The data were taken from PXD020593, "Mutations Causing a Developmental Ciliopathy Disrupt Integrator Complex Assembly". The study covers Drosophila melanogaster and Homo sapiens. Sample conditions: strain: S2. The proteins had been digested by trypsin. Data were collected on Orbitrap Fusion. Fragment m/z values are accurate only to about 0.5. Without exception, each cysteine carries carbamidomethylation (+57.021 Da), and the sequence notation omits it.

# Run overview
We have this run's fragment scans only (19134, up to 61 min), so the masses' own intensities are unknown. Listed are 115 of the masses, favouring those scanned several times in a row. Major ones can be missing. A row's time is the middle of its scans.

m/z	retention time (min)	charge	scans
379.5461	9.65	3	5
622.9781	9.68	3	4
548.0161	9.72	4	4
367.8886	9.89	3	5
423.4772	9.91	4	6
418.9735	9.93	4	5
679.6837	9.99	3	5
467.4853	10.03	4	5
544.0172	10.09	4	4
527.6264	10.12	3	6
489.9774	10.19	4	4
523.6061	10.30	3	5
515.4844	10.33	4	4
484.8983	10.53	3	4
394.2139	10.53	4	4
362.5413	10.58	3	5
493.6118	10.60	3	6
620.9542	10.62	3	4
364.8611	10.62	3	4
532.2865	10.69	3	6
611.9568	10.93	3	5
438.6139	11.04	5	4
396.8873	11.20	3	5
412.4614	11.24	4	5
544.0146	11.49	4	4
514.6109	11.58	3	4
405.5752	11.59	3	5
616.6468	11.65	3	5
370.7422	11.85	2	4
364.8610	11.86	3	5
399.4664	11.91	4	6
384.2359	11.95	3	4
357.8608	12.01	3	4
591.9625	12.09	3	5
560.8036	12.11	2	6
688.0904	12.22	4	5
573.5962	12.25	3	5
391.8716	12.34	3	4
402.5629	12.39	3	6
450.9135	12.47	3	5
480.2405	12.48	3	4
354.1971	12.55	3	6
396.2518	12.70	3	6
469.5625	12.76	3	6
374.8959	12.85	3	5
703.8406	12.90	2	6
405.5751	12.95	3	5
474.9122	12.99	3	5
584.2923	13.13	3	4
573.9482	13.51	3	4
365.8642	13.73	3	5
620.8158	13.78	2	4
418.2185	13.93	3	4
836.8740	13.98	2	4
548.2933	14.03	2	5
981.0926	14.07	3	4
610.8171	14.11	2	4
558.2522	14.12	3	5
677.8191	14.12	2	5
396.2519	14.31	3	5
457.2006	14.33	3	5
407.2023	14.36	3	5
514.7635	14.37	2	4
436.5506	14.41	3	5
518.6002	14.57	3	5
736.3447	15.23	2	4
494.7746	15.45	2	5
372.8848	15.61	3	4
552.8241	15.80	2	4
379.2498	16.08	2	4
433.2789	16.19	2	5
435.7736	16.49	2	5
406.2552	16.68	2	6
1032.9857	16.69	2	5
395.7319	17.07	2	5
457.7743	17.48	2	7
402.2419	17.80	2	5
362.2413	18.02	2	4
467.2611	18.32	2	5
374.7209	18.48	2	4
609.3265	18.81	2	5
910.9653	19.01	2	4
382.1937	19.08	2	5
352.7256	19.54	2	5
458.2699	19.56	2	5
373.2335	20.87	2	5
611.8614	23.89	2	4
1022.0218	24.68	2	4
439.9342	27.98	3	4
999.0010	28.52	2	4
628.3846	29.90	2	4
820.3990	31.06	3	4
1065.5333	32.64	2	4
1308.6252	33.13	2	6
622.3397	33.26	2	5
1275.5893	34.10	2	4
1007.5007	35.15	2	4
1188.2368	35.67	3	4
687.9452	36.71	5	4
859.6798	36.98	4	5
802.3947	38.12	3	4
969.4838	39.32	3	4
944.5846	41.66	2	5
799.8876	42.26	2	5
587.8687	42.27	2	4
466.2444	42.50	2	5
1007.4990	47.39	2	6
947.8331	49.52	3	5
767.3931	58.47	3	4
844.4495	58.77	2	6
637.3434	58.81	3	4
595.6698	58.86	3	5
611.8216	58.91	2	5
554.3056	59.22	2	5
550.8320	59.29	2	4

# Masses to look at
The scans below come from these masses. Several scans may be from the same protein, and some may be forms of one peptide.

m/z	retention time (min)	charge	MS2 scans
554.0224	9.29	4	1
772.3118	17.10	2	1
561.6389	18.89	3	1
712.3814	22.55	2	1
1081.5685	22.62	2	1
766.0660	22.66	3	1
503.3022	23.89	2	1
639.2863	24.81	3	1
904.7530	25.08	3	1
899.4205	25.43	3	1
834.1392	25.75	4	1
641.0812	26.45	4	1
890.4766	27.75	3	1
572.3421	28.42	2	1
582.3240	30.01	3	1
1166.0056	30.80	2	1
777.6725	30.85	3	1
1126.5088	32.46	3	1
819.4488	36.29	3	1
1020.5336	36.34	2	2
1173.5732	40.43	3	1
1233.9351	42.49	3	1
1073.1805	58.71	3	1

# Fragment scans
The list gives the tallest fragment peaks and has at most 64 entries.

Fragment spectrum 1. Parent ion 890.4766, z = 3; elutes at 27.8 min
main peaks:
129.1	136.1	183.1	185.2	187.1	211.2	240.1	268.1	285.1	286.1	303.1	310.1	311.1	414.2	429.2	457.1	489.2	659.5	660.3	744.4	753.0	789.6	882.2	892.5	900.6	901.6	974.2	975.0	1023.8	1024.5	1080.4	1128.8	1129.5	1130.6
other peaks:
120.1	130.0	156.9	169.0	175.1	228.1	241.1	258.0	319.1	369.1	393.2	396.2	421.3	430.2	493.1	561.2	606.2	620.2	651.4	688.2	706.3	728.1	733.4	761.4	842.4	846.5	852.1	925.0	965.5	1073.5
Assignments: 319.1 is y3, 489.2 is y5, 688.2 is y8, 744.4 is y15^2+, 852.1 is y17^2+, 900.6 is y18^2+, 974.2 is y19^2+, 1023.8 is y20^2+, 1080.4 is y21^2+, 1128.8 is y22^2+, 753.0 is y22^3+, 187.1 is b2, 286.1 is b3, 414.2 is b4, 129.1 is y1-H2O, 169.0 is b2-H2O, 268.1 is b3-H2O, 396.2 is b4-H2O, 493.1 is b5-H2O, 606.2 is b6-H2O, 706.3 is b7-NH3, 258.0 is a3, 842.4 is a8, 120.1 is imm. F
Likeliest peptide: EGVQPLVFPTDLSVDKQQGAAGLTAK
Est. probability: 0.90

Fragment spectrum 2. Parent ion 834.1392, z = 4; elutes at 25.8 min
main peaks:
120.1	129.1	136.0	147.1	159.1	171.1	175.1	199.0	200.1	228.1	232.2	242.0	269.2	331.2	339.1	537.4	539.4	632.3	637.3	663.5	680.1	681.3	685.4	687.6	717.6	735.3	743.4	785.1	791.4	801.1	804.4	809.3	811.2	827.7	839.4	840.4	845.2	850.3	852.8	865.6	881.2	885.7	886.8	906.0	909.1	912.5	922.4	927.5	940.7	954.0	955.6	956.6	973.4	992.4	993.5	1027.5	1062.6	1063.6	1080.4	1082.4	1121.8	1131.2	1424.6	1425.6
Assignments: 175.1 is y1, 232.2 is y2, 809.3 is y6, 922.4 is y7, 993.5 is y8, 1080.4 is y9, 954.0 is y27^3+, 537.4 is b11^2+, 637.3 is b13^2+, 992.4 is b19^2+, 1027.5 is b20^2+, 685.4 is b20^3+, 804.4 is b24^3+, 120.1 is imm. F, 136.0 is imm. Y, 159.1 is imm. W
Likeliest peptide: NKETGASKGEATVTYDDTNAAQSAIEWFDGR selected as M+1
Est. probability: 0.90

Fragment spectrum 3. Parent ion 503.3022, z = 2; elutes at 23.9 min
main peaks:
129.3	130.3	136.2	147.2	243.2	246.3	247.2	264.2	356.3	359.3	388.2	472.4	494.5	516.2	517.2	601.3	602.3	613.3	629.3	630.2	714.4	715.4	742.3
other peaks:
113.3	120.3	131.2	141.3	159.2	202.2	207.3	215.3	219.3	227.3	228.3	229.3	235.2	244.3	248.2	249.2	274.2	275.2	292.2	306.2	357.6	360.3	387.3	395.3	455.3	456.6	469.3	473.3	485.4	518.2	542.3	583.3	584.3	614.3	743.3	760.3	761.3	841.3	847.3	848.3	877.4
Assignments: 147.2 is y1, 246.3 is y2, 359.3 is y3, 472.4 is y4, 601.3 is y5, 714.4 is y6, 292.2 is b2, 760.3 is b6, 130.3 is y1-NH3, 228.3 is y2-H2O, 455.3 is y4-NH3, 583.3 is y5-H2O, 274.2 is b2-H2O, 387.3 is b3-H2O, 388.2 is b3-NH3, 516.2 is b4-H2O, 517.2 is b4-NH3, 629.3 is b5-H2O, 742.3 is b6-H2O, 264.2 is a2, 494.5 is parent-H2O^2+, 136.2 is imm. Y, 473.3 is y4 isotope, 518.2 is b4-NH3 isotope, 584.3 is y5-H2O isotope, 602.3 is y5 isotope, 630.2 is b5-H2O isotope, 715.4 is y6 isotope, 743.3 is b6-H2O isotope, 761.3 is b6 isotope
Likeliest peptide: QYLELIVK
Est. probability: 0.99

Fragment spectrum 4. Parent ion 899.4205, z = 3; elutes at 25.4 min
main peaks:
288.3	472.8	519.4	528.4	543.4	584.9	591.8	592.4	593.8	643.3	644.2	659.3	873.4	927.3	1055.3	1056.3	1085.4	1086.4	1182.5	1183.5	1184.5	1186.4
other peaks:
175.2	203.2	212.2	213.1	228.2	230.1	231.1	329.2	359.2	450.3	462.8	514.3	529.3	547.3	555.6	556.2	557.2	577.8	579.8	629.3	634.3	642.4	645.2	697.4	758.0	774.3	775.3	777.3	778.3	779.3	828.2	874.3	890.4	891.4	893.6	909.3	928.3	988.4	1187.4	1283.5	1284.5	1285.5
Assignments: 175.2 is y1, 288.3 is y2, 659.3 is y5, 774.3 is y6, 873.4 is y7, 988.4 is y8, 1085.4 is y9, 543.4 is y9^2+, 1182.5 is y10, 591.8 is y10^2+, 1283.5 is y11, 642.4 is y11^2+, 557.2 is b4, 644.2 is b5, 828.2 is b7, 927.3 is b8, 1055.3 is b9, 528.4 is b9^2+, 1186.4 is b10, 593.8 is b10^2+, 1285.5 is b11, 643.3 is b11^2+, 758.0 is b13^2+, 697.4 is y12-H2O^2+, 909.3 is b8-H2O, 645.2 is b5 isotope, 874.3 is y7 isotope, 928.3 is b8 isotope, 1056.3 is b9 isotope, 1086.4 is y9 isotope, 1183.5 is y10 isotope, 1187.4 is b10 isotope, 1284.5 is y11 isotope
Likeliest peptide: MCQHSPSVQMVQTPPDVDLEELR
Est. probability: 0.99

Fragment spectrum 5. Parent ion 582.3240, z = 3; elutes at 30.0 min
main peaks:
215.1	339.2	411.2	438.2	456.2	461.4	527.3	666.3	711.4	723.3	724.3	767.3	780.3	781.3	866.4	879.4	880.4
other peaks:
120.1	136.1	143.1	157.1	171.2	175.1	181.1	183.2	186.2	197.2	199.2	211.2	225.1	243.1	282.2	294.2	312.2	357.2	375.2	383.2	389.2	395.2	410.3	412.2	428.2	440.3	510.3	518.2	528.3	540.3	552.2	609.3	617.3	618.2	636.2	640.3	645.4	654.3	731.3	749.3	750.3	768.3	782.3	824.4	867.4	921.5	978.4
Assignments: 175.1 is y1, 389.2 is y3, 552.2 is y4, 609.3 is y5, 666.3 is y6, 723.3 is y7, 780.3 is y8, 879.4 is y9, 440.3 is y9^2+, 978.4 is y10, 645.4 is y13^2+, 243.1 is b2, 357.2 is b3, 456.2 is b4, 654.3 is b6, 767.3 is b7, 866.4 is b8, 540.3 is b11^2+, 225.1 is b2-H2O, 339.2 is b3-H2O, 438.2 is b4-H2O, 215.1 is a2, 428.2 is a4, 136.1 is imm. Y, 724.3 is y7 isotope, 768.3 is b7 isotope, 781.3 is y8 isotope, 867.4 is b8 isotope, 880.4 is y9 isotope
Likeliest peptide: ELNVPTLVVGGGGYTLR
Est. probability: 0.99

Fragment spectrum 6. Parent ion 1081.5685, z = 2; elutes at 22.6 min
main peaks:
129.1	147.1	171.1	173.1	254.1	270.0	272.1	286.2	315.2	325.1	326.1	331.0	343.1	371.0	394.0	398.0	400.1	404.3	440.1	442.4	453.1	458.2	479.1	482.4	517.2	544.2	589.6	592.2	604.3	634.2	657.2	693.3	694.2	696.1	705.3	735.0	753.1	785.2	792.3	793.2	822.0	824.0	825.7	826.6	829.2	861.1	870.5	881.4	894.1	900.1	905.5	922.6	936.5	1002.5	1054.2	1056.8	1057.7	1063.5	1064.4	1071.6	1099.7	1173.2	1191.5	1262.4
Assignments: 147.1 is y1, 404.3 is y4, 517.2 is y5, 604.3 is y6, 705.3 is y7, 792.3 is y8, 905.5 is y9, 1063.5 is y11, 1191.5 is y12, 861.1 is y17^2+, 272.1 is b3, 371.0 is b4, 657.2 is b7, 785.2 is b8, 129.1 is y1-H2O, 254.1 is b3-H2O, 173.1 is a2, 343.1 is a4, 793.2 is y8 isotope
Likeliest peptide: VTAVAQSQDAQGTISTSLGISK
Est. probability: 0.99

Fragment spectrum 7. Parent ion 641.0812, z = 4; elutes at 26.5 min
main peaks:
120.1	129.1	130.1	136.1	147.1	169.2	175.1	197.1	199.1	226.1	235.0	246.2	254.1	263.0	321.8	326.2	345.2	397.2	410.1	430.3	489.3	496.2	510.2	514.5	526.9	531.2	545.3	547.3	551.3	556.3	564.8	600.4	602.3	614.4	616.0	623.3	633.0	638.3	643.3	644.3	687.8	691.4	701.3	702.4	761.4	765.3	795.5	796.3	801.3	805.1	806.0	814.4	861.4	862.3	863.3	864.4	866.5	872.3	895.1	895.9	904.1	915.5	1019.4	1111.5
Assignments: 147.1 is y1, 246.2 is y2, 430.3 is y4, 545.3 is y5, 321.8 is y6^2+, 551.3 is b5, 489.3 is b9^2+, 614.4 is b11^2+, 410.1 is b11^3+, 687.8 is b12^2+, 761.4 is b13^2+, 805.1 is b14^2+, 904.1 is b16^2+, 129.1 is y1-H2O, 326.2 is b3-NH3, 895.1 is b16-H2O^2+, 120.1 is imm. F
Likeliest peptide: VQDHAHSAMLHFFSPTLPDLAVK
Est. probability: 0.99

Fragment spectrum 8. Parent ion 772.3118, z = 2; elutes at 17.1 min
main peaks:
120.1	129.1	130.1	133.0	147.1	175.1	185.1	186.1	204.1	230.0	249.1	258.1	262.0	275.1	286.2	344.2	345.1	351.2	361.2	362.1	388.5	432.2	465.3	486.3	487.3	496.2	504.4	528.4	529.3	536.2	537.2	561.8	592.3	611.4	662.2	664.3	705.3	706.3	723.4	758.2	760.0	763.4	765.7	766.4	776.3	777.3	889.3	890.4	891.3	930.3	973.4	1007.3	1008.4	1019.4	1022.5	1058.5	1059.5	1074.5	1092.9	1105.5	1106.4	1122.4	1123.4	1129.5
Assignments: 175.1 is y1, 361.2 is y2, 432.2 is y3, 1022.5 is y8, 275.1 is b2, 258.1 is b2-NH3, 133.0 is a1, 344.2 is b3-H2O or y2-NH3, 763.4 is parent-H2O^2+, 120.1 is imm. F
Likeliest peptide: CNSCNNTNFAWR
Est. probability: 0.99

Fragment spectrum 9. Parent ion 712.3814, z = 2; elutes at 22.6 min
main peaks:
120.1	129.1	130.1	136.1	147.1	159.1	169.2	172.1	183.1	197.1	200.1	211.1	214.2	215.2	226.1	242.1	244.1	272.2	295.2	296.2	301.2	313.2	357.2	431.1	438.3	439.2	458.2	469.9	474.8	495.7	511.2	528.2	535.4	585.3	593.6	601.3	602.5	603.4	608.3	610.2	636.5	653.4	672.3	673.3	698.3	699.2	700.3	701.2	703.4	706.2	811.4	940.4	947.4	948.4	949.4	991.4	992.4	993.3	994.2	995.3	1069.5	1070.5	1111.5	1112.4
Assignments: 147.1 is y1, 511.2 is y4, 610.2 is y5, 948.4 is y8, 474.8 is y8^2+, 1111.5 is y9, 200.1 is b2, 313.2 is b3, 129.1 is y1-H2O, 183.1 is b2-NH3, 295.2 is b3-H2O, 296.2 is b3-NH3, 458.2 is b4-H2O, 172.1 is a2, 703.4 is parent-H2O^2+, 136.1 is imm. Y, 949.4 is y8 isotope, 1112.4 is y9 isotope
Likeliest peptide: QALYPQLVNSYK
Est. probability: 0.99

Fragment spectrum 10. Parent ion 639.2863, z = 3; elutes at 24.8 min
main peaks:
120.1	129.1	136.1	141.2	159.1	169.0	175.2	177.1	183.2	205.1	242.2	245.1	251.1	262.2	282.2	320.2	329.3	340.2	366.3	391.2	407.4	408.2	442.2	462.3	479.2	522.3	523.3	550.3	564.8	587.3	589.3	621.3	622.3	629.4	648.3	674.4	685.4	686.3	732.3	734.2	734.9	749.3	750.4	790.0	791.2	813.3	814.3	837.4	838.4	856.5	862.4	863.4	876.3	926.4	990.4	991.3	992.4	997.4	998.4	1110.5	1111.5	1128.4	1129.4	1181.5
Assignments: 175.2 is y1, 262.2 is y2, 391.2 is y3, 462.3 is y4, 648.3 is y5, 876.3 is y7, 991.3 is y8, 1128.4 is y9, 564.8 is y9^2+, 629.4 is y10^2+, 734.2 is y12^2+, 856.5 is y14^2+, 205.1 is b2, 320.2 is b3, 245.1 is y2-NH3, 177.1 is a2, 120.1 is imm. F, 159.1 is imm. W, 992.4 is y8 isotope, 1129.4 is y9 isotope
Likeliest peptide: GFDEPLEHDDLWAESR
Est. probability: 0.99

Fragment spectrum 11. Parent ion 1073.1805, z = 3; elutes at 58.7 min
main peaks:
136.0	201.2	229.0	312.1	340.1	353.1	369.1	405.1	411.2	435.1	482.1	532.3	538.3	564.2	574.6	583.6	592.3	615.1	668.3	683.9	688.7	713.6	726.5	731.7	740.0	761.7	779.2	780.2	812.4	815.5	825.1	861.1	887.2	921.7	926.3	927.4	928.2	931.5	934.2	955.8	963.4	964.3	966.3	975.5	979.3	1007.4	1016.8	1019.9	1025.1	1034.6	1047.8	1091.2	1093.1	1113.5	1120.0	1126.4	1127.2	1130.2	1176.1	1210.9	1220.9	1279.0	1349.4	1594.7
Assignments: 411.2 is y3, 482.1 is y4, 668.3 is y6, 592.3 is y10^2+, 713.6 is y12^2+, 761.7 is y13^2+, 812.4 is y14^2+, 926.3 is y16^2+, 779.2 is b6, 963.4 is b8, 1126.4 is b9, 1594.7 is b13, 136.0 is imm. Y, 964.3 is b8 isotope
Likeliest peptide: FHSDEYIAYLQQVTPQNIQCNSVAYTK
Est. probability: 0.90

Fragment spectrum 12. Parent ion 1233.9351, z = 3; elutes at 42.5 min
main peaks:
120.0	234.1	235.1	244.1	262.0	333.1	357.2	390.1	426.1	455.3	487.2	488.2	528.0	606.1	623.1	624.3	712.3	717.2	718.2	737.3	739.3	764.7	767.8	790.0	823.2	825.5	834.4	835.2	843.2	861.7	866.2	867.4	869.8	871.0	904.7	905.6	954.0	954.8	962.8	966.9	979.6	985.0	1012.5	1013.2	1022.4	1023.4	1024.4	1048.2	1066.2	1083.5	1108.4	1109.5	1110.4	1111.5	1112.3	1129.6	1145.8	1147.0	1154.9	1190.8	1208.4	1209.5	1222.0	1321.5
Assignments: 487.2 is y4, 624.3 is y5, 737.3 is y6, 866.2 is y7, 1022.4 is y9, 1109.5 is y10, 1208.4 is y11, 1321.5 is y12, 767.8 is y15^2+, 1147.0 is y38^3+, 262.0 is b2, 333.1 is b3, 1108.4 is b12, 834.4 is b19^2+, 869.8 is b20^2+, 962.8 is b22^2+, 1012.5 is b23^2+, 1048.2 is b24^2+, 1083.5 is b25^2+, 1154.9 is b27^2+, 606.1 is y5-H2O, 1129.6 is y24-H2O^2+, 717.2 is b8-NH3, 954.0 is b22-H2O^2+, 234.1 is a2, 244.1 is y4^2+ or b2-H2O, 390.1 is y3 or b4, 120.0 is imm. F, 488.2 is y4 isotope, 1023.4 is y9 isotope
Likeliest peptide: NFAGSSGLDGDSSGATATAASVVAAAAALVSGVELHPHFS
Est. probability: 0.90

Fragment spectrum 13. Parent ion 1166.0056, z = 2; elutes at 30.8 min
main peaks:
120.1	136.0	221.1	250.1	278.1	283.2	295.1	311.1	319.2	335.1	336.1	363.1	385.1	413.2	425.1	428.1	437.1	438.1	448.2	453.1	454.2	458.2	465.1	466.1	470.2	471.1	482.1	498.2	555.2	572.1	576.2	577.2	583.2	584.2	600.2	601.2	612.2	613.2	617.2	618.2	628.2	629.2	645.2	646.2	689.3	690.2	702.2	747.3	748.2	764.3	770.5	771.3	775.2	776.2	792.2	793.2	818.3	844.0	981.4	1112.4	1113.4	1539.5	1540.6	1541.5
Assignments: 319.2 is y3, 448.2 is y4, 576.2 is y6, 689.3 is y7, 818.3 is y8, 981.4 is y9, 1112.4 is y10, 1539.5 is y15, 770.5 is y15^2+, 844.0 is y16^2+, 221.1 is b2, 335.1 is b3, 498.2 is b4, 645.2 is b5, 792.2 is b6, 628.2 is b5-NH3, 775.2 is b6-NH3, 470.2 is a4, 617.2 is a5, 764.3 is a6, 120.1 is imm. F, 577.2 is y6 isotope, 646.2 is b5 isotope, 690.2 is y7 isotope, 776.2 is b6-NH3 isotope, 793.2 is b6 isotope, 1113.4 is y10 isotope, 1540.6 is y15 isotope
Likeliest peptide: YGNYFFPGTGDMYEIGAESGR
Est. probability: 0.99

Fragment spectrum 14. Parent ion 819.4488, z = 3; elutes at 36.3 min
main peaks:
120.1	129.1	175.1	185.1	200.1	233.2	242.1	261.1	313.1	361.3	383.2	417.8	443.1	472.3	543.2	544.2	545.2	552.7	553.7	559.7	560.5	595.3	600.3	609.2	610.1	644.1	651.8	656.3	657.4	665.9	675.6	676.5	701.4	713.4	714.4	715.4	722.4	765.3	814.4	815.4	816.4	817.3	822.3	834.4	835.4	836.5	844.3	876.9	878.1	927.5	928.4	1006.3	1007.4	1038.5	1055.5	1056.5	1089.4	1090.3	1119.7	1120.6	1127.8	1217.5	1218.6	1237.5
Assignments: 175.1 is y1, 472.3 is y4, 543.2 is y5, 656.3 is y6, 713.4 is y7, 814.4 is y8, 927.5 is y9, 1055.5 is y10, 261.1 is b2, 1089.4 is b10, 1217.5 is b11, 609.2 is b11^2+, 665.9 is b12^2+, 701.4 is b13^2+, 765.3 is b14^2+, 822.3 is b15^2+, 383.2 is y3-H2O, 1038.5 is y10-NH3, 600.3 is b11-H2O^2+, 233.2 is a2, 120.1 is imm. F, 544.2 is y5 isotope, 714.4 is y7 isotope, 815.4 is y8 isotope, 928.4 is y9 isotope, 1056.5 is y10 isotope, 1218.6 is b11 isotope
Likeliest peptide: IFSSMHISGEQLAQLTGIAALLR
Est. probability: 0.99

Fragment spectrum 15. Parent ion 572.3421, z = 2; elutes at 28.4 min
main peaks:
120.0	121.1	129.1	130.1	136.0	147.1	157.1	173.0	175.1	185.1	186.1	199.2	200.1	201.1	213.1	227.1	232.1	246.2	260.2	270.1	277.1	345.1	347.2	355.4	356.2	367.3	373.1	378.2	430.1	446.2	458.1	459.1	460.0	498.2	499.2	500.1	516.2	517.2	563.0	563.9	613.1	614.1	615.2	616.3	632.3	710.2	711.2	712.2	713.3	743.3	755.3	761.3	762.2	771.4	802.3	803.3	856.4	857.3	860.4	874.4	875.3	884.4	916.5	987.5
Assignments: 147.1 is y1, 246.2 is y2, 347.2 is y3, 446.2 is y4, 632.3 is y5, 761.3 is y6, 874.4 is y7, 987.5 is y8, 157.1 is b2, 270.1 is b3, 856.4 is y7-H2O, 129.1 is a2, 762.2 is y6 isotope, 875.3 is y7 isotope
Likeliest peptide: GVLIEWVTVK
Est. probability: 0.99

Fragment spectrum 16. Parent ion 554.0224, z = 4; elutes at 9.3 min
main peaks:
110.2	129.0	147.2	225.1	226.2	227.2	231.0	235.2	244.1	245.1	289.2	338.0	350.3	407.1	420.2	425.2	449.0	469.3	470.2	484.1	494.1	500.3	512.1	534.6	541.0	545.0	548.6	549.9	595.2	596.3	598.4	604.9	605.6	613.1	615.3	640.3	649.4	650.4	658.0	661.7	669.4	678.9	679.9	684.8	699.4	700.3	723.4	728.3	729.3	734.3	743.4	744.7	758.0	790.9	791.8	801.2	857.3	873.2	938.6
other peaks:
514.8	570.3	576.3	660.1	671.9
Assignments: 147.2 is y1, 244.1 is y2, 469.3 is y4, 235.2 is y4^2+, 598.4 is y5, 699.4 is y6, 350.3 is y6^2+, 678.9 is y13^2+, 743.4 is y14^2+, 938.6 is y18^2+, 225.1 is b2, 425.2 is b4, 512.1 is b5, 728.3 is b7, 857.3 is b8, 514.8 is b10^2+, 758.0 is b15^2+, 129.0 is y1-H2O, 226.2 is y2-H2O, 407.1 is b4-H2O, 595.2 is b6-H2O, 470.2 is y4 isotope, 729.3 is b7 isotope
Likeliest peptide: HSISSTDEGNKAASETEPKPK
Est. probability: 0.99

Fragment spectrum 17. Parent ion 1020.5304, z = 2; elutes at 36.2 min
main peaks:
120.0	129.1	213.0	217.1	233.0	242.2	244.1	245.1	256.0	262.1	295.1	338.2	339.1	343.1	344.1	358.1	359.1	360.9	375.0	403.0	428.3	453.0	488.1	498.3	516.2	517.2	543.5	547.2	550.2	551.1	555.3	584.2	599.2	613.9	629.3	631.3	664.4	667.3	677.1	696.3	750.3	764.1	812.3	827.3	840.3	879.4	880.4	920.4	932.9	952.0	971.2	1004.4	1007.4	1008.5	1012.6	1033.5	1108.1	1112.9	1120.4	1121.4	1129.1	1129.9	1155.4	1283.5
Assignments: 338.2 is y2, 453.0 is y3, 550.2 is y4, 750.3 is y6, 879.4 is y7, 1007.4 is y8, 1120.4 is y9, 1283.5 is y10, 256.0 is b3, 403.0 is b4, 516.2 is b5, 629.3 is b6, 920.4 is b8, 1033.5 is b9, 498.3 is b5-H2O, 120.0 is imm. F, 517.2 is b5 isotope, 551.1 is y4 isotope, 880.4 is y7 isotope, 1121.4 is y9 isotope
Likeliest peptide: ASPFLLQYIQESIPDYR
Est. probability: 0.99

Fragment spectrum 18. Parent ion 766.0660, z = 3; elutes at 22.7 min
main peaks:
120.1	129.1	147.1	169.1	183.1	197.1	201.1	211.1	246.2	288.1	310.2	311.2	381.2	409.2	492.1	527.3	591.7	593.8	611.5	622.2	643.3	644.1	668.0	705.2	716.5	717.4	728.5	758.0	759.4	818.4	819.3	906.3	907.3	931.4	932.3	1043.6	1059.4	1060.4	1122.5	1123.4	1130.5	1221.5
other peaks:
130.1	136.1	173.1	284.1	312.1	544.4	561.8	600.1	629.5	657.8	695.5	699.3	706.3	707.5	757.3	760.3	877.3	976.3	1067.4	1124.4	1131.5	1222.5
Assignments: 147.1 is y1, 527.3 is y5, 629.5 is y18^3+, 1043.6 is y20^2+, 728.5 is y21^3+, 211.1 is b2, 129.1 is y1-H2O, 201.1 is y2-NH3, 183.1 is a2, 591.7 is y17^3+ or y12^2+, 699.3 is y7 or b13^2+, 120.1 is imm. F
Likeliest peptide: LPAENENFAKPADVTGDPLVAK
Est. probability: 0.60
Could also be: other, probability 0.40

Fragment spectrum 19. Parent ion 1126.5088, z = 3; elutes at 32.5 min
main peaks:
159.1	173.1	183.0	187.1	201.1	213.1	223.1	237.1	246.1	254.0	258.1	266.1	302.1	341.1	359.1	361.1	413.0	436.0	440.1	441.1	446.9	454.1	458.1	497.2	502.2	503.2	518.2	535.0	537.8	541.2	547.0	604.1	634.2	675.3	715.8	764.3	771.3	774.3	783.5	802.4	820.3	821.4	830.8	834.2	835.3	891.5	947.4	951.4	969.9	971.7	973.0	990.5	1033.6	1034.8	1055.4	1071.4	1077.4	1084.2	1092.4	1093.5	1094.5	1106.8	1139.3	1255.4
Assignments: 223.1 is y4^2+, 502.2 is y5, 764.3 is y7, 1092.4 is y10, 771.3 is y13^2+, 1034.8 is y18^2+, 187.1 is b2, 258.1 is b3, 359.1 is b4, 458.1 is b5, 1139.3 is a11, 440.1 is b5-H2O or y8^2+, 159.1 is imm. W, 503.2 is y5 isotope
Likeliest peptide: GEATVTYDDTNAAQSAIEWFDGRDFN[Deamidated]GNAIK
Est. probability: 0.90

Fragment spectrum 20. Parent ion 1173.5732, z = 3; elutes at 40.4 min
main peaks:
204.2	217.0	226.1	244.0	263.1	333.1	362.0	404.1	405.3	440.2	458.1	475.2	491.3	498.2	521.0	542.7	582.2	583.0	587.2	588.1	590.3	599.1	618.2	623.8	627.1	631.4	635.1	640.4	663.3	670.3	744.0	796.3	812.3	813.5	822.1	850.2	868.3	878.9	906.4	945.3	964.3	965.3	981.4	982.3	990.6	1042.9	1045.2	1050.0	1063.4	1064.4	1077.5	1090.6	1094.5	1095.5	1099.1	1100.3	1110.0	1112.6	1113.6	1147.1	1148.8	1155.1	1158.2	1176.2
Assignments: 204.2 is y2, 333.1 is y3, 404.1 is y4, 475.2 is y5, 588.1 is y6, 964.3 is y9, 1063.4 is y10, 868.3 is b7, 981.4 is b8, 491.3 is b8^2+, 1094.5 is b9, 878.9 is b15^2+, 458.1 is y5-NH3, 850.2 is b7-H2O, 1077.5 is b9-NH3, 1112.6 is b19-H2O^2+, 965.3 is y9 isotope, 982.3 is b8 isotope, 1064.4 is y10 isotope, 1095.5 is b9 isotope
Likeliest peptide: WNNHQSTLISVFDTLLENETLVDCTLAAEGK
Est. probability: 0.90

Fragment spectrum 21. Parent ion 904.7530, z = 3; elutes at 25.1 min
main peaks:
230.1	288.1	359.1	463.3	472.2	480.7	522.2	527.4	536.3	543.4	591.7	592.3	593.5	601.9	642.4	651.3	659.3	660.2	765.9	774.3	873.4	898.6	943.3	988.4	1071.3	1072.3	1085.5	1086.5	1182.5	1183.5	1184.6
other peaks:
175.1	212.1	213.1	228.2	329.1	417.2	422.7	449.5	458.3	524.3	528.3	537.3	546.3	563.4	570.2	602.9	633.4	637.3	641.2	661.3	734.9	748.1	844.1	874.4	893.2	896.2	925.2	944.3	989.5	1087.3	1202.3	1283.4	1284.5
Compared with scan 4, the neutral mass is about 16.00 Da heavier. Shared peaks include that scan's y5, y6, y7, y8, y9, y9^2+, y10 and y10^2+. Moved by the same mass, divided by the ion's charge: scan 4's b5 to 660.2, b7 to 844.1, b8 to 943.3, b9 to 1071.3, b9^2+ to 536.3.
Assignments: 175.1 is y1, 288.1 is y2, 417.2 is y3, 546.3 is y4, 659.3 is y5, 774.3 is y6, 873.4 is y7, 988.4 is y8, 1085.5 is y9, 543.4 is y9^2+, 1182.5 is y10, 591.7 is y10^2+, 660.2 is b5, 844.1 is b7, 422.7 is b7^2+, 943.3 is b8, 472.2 is b8^2+, 1071.3 is b9, 536.3 is b9^2+, 1202.3 is b10, 601.9 is b10^2+, 651.3 is b11^2+, 765.9 is b13^2+, 641.2 is y5-H2O, 633.4 is y11-H2O^2+, 925.2 is b8-H2O, 642.4 is y11^2+ or b11-H2O^2+, 661.3 is b5 isotope, 874.4 is y7 isotope, 944.3 is b8 isotope, 989.5 is y8 isotope, 1072.3 is b9 isotope, 1086.5 is y9 isotope, 1183.5 is y10 isotope
Likeliest peptide: M[Oxidation]CQHSPSVQMVQTPPDVDLEELR
Est. probability: 0.99

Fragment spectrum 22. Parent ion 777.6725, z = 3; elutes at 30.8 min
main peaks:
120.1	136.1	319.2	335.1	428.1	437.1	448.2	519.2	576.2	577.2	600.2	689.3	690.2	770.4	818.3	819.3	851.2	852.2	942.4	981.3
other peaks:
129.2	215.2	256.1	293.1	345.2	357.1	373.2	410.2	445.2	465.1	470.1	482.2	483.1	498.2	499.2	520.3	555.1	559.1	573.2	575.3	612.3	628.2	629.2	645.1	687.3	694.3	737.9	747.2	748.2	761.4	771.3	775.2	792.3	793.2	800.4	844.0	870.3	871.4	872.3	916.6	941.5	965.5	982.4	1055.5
Same neutral mass as scan 13, at another charge and at about the same time. Shared peaks include scan 13's y3, y4, y6, y7, y8, y9, y15^2+ and y16^2+.
Assignments: 319.2 is y3, 448.2 is y4, 519.2 is y5, 576.2 is y6, 689.3 is y7, 345.2 is y7^2+, 818.3 is y8, 981.3 is y9, 770.4 is y15^2+, 844.0 is y16^2+, 335.1 is b3, 498.2 is b4, 645.1 is b5, 792.3 is b6, 942.4 is b17^2+, 215.2 is y2-NH3, 800.4 is y8-H2O, 761.4 is y15-H2O^2+, 628.2 is b5-NH3, 775.2 is b6-NH3, 871.4 is b7-H2O, 470.1 is a4, 120.1 is imm. F, 136.1 is imm. Y, 520.3 is y5 isotope, 577.2 is y6 isotope, 690.2 is y7 isotope, 793.2 is b6 isotope, 819.3 is y8 isotope, 982.4 is y9 isotope
Likeliest peptide: YGNYFFPGTGDMYEIGAESGR
Est. probability: 0.99

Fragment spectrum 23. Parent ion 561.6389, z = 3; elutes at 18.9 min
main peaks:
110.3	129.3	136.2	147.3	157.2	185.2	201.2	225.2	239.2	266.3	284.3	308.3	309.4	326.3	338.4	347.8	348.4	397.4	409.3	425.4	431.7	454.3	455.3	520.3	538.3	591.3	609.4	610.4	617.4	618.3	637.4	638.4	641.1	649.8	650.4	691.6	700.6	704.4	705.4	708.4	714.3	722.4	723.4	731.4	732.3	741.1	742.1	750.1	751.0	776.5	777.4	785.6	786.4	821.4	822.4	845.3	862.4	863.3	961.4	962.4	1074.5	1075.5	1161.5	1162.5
Assignments: 147.3 is y1, 397.4 is y3, 454.3 is y4, 617.4 is y5, 731.4 is y6, 862.4 is y7, 431.7 is y7^2+, 961.4 is y8, 1074.5 is y9, 1161.5 is y10, 649.8 is y11^2+, 750.1 is y13^2+, 785.6 is y14^2+, 185.2 is b2, 609.4 is b6, 722.4 is b7, 821.4 is b8, 714.3 is y6-NH3, 741.1 is y13-H2O^2+, 776.5 is y14-H2O^2+, 591.3 is b6-H2O, 157.2 is a2, 266.3 is y2-H2O or b3-H2O, 284.3 is y2 or b3, 691.6 is b13-H2O^2+ or y12-H2O^2+, 700.6 is y12^2+ or b13^2+, 110.3 is imm. H, 136.2 is imm. Y, 455.3 is y4 isotope, 610.4 is b6 isotope, 618.3 is y5 isotope, 723.4 is b7 isotope, 732.3 is y6 isotope, 822.4 is b8 isotope, 863.3 is y7 isotope, 962.4 is y8 isotope, 1075.5 is y9 isotope, 1162.5 is y10 isotope
Likeliest peptide: LAVTHSLVMNYGLHK
Est. probability: 0.99

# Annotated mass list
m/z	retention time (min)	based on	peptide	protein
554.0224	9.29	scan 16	HSISSTDEGNKAASETEPKPK	Isha
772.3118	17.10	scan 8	CNSCNNTNFAWR	caz
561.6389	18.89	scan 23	LAVTHSLVMNYGLHK	HDAC3
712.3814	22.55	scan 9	QALYPQLVNSYK	MED27
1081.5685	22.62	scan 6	VTAVAQSQDAQGTISTSLGISK	Strica
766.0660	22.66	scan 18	LPAENENFAKPADVTGDPLVAK (uncertain)	Isha, if the peptide is right
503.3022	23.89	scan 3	QYLELIVK	HDAC3
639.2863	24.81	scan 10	GFDEPLEHDDLWAESR	MED27
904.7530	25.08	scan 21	M[Oxidation]CQHSPSVQMVQTPPDVDLEELR	HDAC3
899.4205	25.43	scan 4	MCQHSPSVQMVQTPPDVDLEELR	HDAC3
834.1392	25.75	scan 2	NKETGASKGEATVTYDDTNAAQSAIEWFDGR selected as M+1	caz
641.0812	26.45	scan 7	VQDHAHSAMLHFFSPTLPDLAVK	MED27
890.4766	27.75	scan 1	EGVQPLVFPTDLSVDKQQGAAGLTAK	lola
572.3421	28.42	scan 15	GVLIEWVTVK	MED27
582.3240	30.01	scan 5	ELNVPTLVVGGGGYTLR	HDAC3
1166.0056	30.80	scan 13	YGNYFFPGTGDMYEIGAESGR	HDAC3
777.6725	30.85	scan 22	YGNYFFPGTGDMYEIGAESGR	HDAC3
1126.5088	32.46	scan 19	GEATVTYDDTNAAQSAIEWFDGRDFN[Deamidated]GNAIK	caz
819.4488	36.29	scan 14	IFSSMHISGEQLAQLTGIAALLR	pelo
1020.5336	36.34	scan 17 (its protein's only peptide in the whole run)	ASPFLLQYIQESIPDYR	GH23275p (Q9VA53) (rests on one peptide)
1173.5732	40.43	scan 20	WNNHQSTLISVFDTLLENETLVDCTLAAEGK	lola
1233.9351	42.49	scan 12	NFAGSSGLDGDSSGATATAASVVAAAAALVSGVELHPHFS	lola
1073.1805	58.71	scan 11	FHSDEYIAYLQQVTPQNIQCNSVAYTK	HDAC3

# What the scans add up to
- Scans 1, 12 and 20: 3 peptides of Longitudinals lacking protein, isoforms A/B/D/L (lola, Q7KQZ4). These scans cover residues 11-41, 482-507 and 748-787 of its 787 residues.
- Scans 2, 8 and 19: 3 peptides of RNA-binding protein cabeza (caz, Q27294). These scans cover residues 162-200 and 281-292 of its 399 residues.
- Scans 3, 4, 5, 11, 13, 21, 22 and 23: 6 peptides of Histone deacetylase (HDAC3, Q9VNC2). These scans cover residues 30-44, 62-88, 200-220, 290-306, 358-365 and 373-395 of its 438 residues.
- Scans 7, 9, 10 and 15: 4 peptides of Mediator of RNA polymerase II transcription subunit 27 (MED27, Q9VNG0). These scans cover residues 90-101, 191-216 and 223-245 of its 293 residues.